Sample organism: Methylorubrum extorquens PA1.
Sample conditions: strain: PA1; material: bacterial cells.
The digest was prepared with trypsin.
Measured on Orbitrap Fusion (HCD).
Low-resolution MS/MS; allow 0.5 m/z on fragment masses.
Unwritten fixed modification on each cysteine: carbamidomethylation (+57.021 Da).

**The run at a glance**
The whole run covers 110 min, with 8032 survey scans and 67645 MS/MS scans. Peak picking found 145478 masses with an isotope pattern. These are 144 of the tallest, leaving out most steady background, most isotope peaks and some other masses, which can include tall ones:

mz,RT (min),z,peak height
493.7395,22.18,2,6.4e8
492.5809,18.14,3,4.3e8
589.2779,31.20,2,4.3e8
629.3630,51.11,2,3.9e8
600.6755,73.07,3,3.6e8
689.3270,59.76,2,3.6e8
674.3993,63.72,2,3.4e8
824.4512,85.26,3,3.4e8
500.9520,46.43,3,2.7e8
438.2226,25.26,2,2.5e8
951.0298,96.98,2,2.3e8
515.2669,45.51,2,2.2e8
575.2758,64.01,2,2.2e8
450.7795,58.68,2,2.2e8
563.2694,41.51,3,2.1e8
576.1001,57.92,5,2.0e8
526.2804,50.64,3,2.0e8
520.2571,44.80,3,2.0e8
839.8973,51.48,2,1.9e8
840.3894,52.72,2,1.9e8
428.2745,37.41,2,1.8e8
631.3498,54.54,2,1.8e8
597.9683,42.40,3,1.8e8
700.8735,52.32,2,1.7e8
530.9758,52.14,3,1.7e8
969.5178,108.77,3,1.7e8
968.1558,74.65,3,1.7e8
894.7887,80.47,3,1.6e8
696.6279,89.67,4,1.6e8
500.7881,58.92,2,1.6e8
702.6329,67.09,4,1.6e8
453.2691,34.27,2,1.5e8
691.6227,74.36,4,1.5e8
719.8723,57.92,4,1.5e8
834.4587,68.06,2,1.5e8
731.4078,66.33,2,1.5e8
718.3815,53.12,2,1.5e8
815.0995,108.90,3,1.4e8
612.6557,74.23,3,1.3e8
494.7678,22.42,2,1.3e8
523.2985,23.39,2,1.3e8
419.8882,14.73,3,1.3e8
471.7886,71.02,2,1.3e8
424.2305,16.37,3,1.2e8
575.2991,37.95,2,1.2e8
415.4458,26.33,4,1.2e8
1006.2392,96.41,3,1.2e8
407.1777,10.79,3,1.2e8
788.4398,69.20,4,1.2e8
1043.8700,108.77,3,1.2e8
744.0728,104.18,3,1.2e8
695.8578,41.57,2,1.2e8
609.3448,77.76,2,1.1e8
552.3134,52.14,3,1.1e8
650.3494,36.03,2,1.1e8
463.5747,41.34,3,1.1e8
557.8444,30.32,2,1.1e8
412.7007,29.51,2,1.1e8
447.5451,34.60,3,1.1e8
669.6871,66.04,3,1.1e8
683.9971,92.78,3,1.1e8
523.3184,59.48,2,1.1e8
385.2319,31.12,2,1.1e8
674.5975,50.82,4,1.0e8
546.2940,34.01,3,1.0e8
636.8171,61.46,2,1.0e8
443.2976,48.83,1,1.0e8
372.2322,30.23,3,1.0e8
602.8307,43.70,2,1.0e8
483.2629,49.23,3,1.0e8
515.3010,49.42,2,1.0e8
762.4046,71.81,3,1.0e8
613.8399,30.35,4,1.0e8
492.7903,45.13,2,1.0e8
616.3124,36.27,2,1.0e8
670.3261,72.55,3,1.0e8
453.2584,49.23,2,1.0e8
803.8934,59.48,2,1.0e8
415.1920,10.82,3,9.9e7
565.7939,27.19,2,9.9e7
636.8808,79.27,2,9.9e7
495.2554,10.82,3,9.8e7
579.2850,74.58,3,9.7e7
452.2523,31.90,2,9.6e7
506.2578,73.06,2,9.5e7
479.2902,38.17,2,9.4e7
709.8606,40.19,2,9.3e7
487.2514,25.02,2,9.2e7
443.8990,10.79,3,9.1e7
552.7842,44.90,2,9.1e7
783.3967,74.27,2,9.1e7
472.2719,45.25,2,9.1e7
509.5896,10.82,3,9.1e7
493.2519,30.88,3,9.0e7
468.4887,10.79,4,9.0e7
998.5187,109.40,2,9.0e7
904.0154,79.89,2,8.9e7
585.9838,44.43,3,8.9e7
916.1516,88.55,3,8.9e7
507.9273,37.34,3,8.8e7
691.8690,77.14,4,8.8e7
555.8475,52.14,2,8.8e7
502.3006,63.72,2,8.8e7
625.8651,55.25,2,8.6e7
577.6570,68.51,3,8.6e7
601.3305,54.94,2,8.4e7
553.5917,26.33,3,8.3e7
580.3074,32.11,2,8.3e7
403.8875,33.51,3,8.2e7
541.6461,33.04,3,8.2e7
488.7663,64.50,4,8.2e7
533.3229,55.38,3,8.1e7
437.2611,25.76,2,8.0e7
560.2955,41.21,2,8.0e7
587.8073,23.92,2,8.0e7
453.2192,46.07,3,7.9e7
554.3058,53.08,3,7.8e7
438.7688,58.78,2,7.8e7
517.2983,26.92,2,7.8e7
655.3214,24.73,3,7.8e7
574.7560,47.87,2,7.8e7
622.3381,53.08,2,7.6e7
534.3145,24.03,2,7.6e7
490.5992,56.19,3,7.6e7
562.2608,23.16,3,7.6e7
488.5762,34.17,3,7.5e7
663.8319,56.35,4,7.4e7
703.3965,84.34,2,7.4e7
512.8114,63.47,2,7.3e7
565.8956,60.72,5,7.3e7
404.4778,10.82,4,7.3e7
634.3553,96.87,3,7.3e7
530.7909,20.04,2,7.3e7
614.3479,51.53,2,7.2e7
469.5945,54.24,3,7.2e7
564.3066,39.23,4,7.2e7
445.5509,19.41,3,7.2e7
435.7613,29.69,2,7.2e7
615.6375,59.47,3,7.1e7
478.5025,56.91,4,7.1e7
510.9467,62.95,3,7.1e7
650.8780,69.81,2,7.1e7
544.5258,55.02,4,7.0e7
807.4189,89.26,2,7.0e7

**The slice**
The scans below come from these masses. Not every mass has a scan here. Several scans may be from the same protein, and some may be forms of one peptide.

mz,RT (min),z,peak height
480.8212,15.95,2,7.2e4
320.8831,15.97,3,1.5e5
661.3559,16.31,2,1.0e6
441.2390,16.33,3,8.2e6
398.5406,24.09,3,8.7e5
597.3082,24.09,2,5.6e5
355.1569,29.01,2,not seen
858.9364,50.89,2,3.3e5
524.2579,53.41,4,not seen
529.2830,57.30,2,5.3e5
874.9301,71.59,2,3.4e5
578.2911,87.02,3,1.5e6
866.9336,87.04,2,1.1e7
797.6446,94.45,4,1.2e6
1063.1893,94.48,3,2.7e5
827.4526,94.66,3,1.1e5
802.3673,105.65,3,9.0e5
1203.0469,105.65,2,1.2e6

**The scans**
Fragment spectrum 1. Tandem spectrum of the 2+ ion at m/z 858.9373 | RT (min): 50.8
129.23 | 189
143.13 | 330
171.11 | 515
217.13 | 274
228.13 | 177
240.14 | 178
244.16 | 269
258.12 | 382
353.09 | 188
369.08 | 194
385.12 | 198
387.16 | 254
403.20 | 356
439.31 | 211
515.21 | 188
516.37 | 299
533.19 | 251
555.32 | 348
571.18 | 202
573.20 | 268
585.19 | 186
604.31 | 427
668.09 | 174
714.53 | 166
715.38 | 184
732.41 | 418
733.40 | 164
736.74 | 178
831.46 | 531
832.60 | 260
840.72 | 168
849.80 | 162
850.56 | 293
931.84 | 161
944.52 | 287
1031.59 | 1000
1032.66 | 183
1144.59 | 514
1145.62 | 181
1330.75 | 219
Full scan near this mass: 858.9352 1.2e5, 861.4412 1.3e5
Suggested sequence: AVSEGEISLVQAQEEK
Est. probability: 99%
Protein: AraC family transcriptional regulator (BK022_15910, A0A1S1NYU2, Methylorubrum extorquens)
Explained peaks:
- y9, 1031.59
- y7, 831.46
- b2, 171.11
- y10, 1144.59
- y5, 604.31
- y6, 732.41
- b3, 258.12
- b6-H2O, 555.32
- a2, 143.13
- y9++, 516.37
- y8, 944.52
- b6, 573.20
- y7 M+1, 832.60
- b4, 387.16
- y4, 533.19
- y12, 1330.75
- b4-H2O, 369.08
- y4-H2O, 515.21
- y6-NH3, 715.38
- y9 M+1, 1032.66
- y10 M+1, 1145.62
- b3-H2O, 240.14
- y6 M+1, 733.40
- precursor-H2O++, 849.80

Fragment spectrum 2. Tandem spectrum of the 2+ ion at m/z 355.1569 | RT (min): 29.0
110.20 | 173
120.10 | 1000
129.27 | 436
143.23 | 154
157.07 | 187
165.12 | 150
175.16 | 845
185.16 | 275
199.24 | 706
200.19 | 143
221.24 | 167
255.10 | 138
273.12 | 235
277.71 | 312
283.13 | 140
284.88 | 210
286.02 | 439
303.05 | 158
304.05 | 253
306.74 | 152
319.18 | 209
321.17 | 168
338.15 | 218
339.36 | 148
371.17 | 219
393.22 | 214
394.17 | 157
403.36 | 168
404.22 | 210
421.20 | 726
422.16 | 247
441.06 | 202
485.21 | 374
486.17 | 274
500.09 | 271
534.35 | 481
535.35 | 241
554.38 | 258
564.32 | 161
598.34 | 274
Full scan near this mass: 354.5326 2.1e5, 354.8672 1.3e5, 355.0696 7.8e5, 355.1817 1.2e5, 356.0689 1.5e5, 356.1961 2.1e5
Suggested sequence: no confident match

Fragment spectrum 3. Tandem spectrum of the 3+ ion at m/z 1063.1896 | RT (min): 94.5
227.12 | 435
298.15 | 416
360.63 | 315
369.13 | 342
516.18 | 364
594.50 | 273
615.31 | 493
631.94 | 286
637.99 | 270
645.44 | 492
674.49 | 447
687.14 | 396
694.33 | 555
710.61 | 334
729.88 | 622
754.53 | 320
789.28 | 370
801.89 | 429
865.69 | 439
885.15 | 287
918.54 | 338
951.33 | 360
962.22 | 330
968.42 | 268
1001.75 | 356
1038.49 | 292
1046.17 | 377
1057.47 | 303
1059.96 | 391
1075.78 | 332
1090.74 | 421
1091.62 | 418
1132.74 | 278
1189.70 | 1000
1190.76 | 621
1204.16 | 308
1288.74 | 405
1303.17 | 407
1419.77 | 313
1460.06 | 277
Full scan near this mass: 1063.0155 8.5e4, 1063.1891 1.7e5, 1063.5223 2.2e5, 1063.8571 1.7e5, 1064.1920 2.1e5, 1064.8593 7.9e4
Suggested sequence: GLVEGKYDDLPEAAFYMVGTIEDAQEKAK
Est. probability: 90%
Protein: ATP synthase subunit beta (atpD, A0A1S1P256, Methylorubrum extorquens)
Explained peaks:
- y11, 1189.70
- b14++, 729.88
- y11 M+1, 1190.76
- y6, 674.49
- y15++, 865.69
- b10, 1090.74
- y12, 1288.74
- y8, 918.54
- y13++, 710.61
- y13, 1419.77
- precursor-H2O+++, 1057.47
- y28-H2O+++, 1038.49
- b16++, 885.15
- y10, 1132.74
- y26++, 1460.06
- b11++, 594.50

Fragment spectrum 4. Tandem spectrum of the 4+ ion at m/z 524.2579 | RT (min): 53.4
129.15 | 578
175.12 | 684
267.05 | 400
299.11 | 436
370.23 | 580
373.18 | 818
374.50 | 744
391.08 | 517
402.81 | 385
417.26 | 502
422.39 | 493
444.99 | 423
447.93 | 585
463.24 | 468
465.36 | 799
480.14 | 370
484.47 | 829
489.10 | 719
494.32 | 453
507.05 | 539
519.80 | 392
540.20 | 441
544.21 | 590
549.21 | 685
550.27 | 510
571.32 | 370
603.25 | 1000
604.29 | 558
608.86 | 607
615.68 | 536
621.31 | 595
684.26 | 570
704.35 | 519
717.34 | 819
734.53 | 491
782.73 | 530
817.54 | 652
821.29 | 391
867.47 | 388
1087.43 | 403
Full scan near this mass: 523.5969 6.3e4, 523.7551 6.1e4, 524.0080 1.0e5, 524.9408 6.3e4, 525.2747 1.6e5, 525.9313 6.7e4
Suggested sequence: unassigned

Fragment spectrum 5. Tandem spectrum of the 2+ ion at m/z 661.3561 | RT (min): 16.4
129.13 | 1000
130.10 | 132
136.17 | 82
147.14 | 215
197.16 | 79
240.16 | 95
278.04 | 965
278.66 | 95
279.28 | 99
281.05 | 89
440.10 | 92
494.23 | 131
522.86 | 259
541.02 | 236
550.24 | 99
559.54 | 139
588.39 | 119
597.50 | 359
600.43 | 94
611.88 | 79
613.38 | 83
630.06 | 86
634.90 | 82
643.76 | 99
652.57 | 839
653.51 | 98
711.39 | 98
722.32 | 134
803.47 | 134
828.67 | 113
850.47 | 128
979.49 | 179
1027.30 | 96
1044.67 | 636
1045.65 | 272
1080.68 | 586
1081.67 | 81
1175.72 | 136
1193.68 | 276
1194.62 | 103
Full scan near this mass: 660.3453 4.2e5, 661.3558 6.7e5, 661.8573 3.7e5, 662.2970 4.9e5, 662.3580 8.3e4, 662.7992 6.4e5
Suggested sequence: KLTEKEVTDMK
Est. probability: 99%
Protein: Ubiquinol-cytochrome c reductase iron-sulfur subunit (petA, A0A1S1PAB1, Methylorubrum extorquens)
Explained peaks:
- y1-H2O, 129.13
- y2, 278.04
- precursor-H2O++, 652.57
- b9, 1044.67
- y9, 1080.68
- y10++, 597.50
- y10, 1193.68
- b9 M+1, 1045.65
- b9++, 522.86
- y9++, 541.02
- y1, 147.14
- y8, 979.49
- b10, 1175.72
- y6, 722.32
- y4, 494.23
- y7, 850.47
- b10++ or y10-H2O++, 588.39
- y10 M+1, 1194.62
- b6-H2O, 711.39
- b5, 600.43
- y9 M+1, 1081.67

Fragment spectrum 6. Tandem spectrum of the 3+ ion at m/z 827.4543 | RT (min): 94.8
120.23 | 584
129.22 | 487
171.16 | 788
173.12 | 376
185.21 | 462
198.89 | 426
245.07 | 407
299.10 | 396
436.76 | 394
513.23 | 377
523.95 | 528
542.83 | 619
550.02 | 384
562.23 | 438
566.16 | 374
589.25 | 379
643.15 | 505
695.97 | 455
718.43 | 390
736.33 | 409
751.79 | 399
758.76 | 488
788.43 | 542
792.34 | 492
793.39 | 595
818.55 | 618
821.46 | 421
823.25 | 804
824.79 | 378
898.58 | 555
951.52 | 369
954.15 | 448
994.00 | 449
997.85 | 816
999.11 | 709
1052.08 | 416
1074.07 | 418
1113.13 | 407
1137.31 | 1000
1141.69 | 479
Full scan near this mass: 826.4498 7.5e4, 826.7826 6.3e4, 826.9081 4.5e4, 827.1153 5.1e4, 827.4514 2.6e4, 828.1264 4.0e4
Suggested sequence: no peptide assigned

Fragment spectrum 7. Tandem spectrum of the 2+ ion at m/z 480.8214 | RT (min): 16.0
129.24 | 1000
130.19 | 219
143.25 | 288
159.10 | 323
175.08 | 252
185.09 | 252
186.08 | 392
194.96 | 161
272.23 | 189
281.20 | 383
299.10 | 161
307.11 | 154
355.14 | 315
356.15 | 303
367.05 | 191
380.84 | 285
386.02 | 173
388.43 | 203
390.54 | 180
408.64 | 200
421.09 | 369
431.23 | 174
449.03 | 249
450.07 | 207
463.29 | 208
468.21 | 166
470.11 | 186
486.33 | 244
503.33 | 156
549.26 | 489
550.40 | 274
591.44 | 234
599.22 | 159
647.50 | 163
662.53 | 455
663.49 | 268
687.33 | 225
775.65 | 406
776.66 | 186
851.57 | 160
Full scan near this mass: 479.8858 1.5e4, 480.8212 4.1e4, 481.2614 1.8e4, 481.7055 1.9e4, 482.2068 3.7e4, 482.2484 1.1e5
Suggested sequence: GKLIFVRK
Est. probability: 90%
Protein: Ubiquinol-cytochrome c reductase iron-sulfur subunit (petA, A0A1S1PAB1, Methylorubrum extorquens)
Explained peaks:
- y1-H2O, 129.24
- y4, 549.26
- y5, 662.53
- y6, 775.65
- b2, 186.08
- b3-H2O, 281.20
- y6++, 388.43
- y6 M+1, 776.66
- b3, 299.10

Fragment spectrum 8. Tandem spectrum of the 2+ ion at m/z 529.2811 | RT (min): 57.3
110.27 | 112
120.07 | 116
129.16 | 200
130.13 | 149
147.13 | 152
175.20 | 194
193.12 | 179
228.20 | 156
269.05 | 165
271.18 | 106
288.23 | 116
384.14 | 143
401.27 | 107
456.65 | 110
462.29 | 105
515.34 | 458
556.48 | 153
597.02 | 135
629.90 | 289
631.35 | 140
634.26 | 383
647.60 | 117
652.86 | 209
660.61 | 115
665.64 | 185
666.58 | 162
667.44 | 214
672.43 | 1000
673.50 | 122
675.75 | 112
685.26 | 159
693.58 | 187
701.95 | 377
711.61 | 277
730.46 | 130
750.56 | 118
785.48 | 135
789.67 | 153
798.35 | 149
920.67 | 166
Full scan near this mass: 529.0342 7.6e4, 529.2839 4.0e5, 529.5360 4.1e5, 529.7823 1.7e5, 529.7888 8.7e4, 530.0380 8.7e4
Suggested sequence: HMDLVAMLK
Est. probability: 99%
Protein: DUF4287 domain-containing protein (BK022_11220, A0A1S1P6A7, Methylorubrum extorquens)
Explained peaks:
- b6, 667.44
- y1-H2O, 129.16
- y8, 920.67
- b2, 269.05
- y7, 789.67
- y1, 147.13
- b7, 798.35
- b3, 384.14
- y4, 462.29

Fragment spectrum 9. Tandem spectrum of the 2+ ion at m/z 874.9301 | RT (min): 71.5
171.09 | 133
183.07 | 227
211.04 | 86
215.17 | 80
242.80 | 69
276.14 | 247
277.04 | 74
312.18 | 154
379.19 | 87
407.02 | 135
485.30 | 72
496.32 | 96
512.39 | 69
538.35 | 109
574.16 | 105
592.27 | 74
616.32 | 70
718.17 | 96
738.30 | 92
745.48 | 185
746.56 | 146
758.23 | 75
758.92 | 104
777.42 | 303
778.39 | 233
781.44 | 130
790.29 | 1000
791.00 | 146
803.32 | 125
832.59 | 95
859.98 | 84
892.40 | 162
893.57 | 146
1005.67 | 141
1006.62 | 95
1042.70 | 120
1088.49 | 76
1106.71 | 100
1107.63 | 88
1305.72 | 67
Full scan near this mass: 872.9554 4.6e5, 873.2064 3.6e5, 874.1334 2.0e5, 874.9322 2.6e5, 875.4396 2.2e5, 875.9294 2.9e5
Suggested sequence: AVPLSEM[Oxidation]IDPAAFDTR
Est. probability: 90%
Protein: Ubiquinol-cytochrome c reductase iron-sulfur subunit (petA, A0A1S1PAB1, Methylorubrum extorquens)
Explained peaks:
- y14++, 790.29
- y7, 777.42
- y2, 276.14
- y8, 892.40
- y9, 1005.67
- b2, 171.09
- y4, 538.35
- y9 M+1, 1006.62
- y5-NH3, 592.27

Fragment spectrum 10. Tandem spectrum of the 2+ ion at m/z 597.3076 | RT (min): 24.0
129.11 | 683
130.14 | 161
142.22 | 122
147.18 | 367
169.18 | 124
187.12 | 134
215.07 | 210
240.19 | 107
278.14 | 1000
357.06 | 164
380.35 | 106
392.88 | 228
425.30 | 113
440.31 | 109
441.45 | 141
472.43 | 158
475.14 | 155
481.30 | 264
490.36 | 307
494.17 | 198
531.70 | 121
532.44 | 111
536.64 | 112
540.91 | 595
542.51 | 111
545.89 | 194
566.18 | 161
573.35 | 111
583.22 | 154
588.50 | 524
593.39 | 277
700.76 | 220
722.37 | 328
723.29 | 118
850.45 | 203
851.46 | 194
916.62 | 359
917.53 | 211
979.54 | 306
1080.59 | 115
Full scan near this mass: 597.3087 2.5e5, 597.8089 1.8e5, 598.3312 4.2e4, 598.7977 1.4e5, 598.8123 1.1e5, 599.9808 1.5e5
Against scan 5, this peptide measures about 128.10 Da lighter. The peaks in common include that scan's y1, y2, y4, y6, y7, y8, y9 and y9++. Shifted by that mass: scan 5's b5 to 472.43 (b4 here), b9 to 916.62 (b8 here).
Suggested sequence: LTEKEVTDMK
Est. probability: 99%
Protein: Ubiquinol-cytochrome c reductase iron-sulfur subunit (petA, A0A1S1PAB1, Methylorubrum extorquens)
Explained peaks:
- y2, 278.14
- y1-H2O, 129.11
- y9++, 540.91
- precursor-H2O++, 588.50
- y1, 147.18
- b8, 916.62
- y6, 722.37
- y8++, 490.36
- y8, 979.54
- y5, 593.39
- b8 M+1, 917.53
- b2, 215.07
- y7, 850.45
- y4, 494.17
- b4, 472.43
- b5-H2O, 583.22
- a2, 187.12
- y6 M+1, 723.29
- y9, 1080.59
- a5, 573.35

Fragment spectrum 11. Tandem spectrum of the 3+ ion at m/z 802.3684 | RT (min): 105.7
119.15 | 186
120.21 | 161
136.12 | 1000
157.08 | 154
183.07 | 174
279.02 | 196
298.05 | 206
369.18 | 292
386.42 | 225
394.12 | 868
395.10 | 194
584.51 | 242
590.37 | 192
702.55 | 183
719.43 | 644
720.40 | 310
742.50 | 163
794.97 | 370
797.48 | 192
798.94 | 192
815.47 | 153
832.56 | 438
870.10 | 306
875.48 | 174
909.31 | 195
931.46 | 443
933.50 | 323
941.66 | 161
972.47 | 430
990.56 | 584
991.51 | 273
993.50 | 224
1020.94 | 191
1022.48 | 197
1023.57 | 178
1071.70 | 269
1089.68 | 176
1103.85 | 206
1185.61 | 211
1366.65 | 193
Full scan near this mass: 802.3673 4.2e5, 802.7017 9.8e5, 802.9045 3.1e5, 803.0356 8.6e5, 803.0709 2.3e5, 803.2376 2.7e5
Suggested sequence: YDDLPEAAFYMVGTIEDAQEK
Est. probability: 99%
Protein: ATP synthase subunit beta (atpD, A0A1S1P256, Methylorubrum extorquens)
Explained peaks:
- imm(Y), 136.12
- b3, 394.12
- y6, 719.43
- y9, 990.56
- y7, 832.56
- y9-H2O, 972.47
- y8, 933.50
- y6 M+1, 720.40
- y9 M+1, 991.51
- b10-H2O++, 584.51
- b10, 1185.61
- b9, 1022.48
- b2, 279.02
- b3 M+1, 395.10
- y12-NH3, 1366.65
- y5, 590.37
- y10, 1089.68
- b8, 875.48
- y7-NH3, 815.47

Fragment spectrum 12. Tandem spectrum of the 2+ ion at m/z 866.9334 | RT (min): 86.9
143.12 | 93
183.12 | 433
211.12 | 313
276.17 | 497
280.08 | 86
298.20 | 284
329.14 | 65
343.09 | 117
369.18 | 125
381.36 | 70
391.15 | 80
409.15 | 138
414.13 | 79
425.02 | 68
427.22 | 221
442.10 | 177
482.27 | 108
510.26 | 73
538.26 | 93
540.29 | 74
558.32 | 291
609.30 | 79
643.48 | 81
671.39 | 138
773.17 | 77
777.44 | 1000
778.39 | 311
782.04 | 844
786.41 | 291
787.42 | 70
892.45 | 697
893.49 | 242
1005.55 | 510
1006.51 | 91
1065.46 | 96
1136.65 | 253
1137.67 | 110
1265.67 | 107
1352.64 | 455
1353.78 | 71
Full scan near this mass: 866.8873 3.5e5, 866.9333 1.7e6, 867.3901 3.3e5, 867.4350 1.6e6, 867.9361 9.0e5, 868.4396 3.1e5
Relative to scan 9, the neutral mass is about 15.99 Da lighter. Recurring here: scan 9's y2, y4, y7, y8 and y9. Moved by the same mass, divided by the ion's charge: scan 9's y14++ to 782.04.
Suggested sequence: AVPLSEMIDPAAFDTR
Est. probability: 99%
Protein: Ubiquinol-cytochrome c reductase iron-sulfur subunit (petA, A0A1S1PAB1, Methylorubrum extorquens)
Explained peaks:
- y7, 777.44
- y14++, 782.04
- y8, 892.45
- y9, 1005.55
- y2, 276.17
- y12, 1352.64
- y7 M+1, 778.39
- y10, 1136.65
- y8 M+1, 893.49
- y10 M+1, 1137.67
- y11, 1265.67
- a2, 143.12
- y4, 538.26
- y9 M+1, 1006.51
- y3, 391.15
- y5, 609.30
- y14-H2O++, 773.17
- y12 M+1, 1353.78
- b4, 381.36

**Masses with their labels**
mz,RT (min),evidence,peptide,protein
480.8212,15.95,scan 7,GKLIFVRK,petA
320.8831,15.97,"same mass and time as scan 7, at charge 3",GKLIFVRK,petA
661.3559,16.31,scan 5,KLTEKEVTDMK,petA
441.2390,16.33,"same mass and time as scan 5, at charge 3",KLTEKEVTDMK,petA
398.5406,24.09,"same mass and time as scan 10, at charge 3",LTEKEVTDMK,petA
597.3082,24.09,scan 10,LTEKEVTDMK,petA
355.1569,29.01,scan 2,no label,-
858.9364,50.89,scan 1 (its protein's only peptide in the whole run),AVSEGEISLVQAQEEK,AraC family transcriptional regulator (A0A1S1NYU2) (rests on one peptide)
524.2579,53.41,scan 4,no label,-
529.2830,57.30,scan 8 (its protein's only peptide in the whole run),HMDLVAMLK,DUF4287 domain-containing protein (A0A1S1P6A7) (rests on one peptide)
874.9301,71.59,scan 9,AVPLSEM[Oxidation]IDPAAFDTR,petA
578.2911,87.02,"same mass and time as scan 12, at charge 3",AVPLSEMIDPAAFDTR,petA
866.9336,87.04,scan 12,AVPLSEMIDPAAFDTR,petA
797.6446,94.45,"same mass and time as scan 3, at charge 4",GLVEGKYDDLPEAAFYMVGTIEDAQEKAK,atpD
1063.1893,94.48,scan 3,GLVEGKYDDLPEAAFYMVGTIEDAQEKAK,atpD
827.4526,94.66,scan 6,no label,-
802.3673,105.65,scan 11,YDDLPEAAFYMVGTIEDAQEK,atpD
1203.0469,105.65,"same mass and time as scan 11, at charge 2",YDDLPEAAFYMVGTIEDAQEK,atpD

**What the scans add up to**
- Scans 3 and 11: 2 peptides of ATP synthase subunit beta (atpD, A0A1S1P256, Methylorubrum extorquens). These scans cover residues 452-480 of its 485 residues.
- Scans 5, 7, 9, 10 and 12: 4 peptides of Ubiquinol-cytochrome c reductase iron-sulfur subunit (petA, A0A1S1PAB1, Methylorubrum extorquens). These scans cover residues 69-102 of its 182 residues.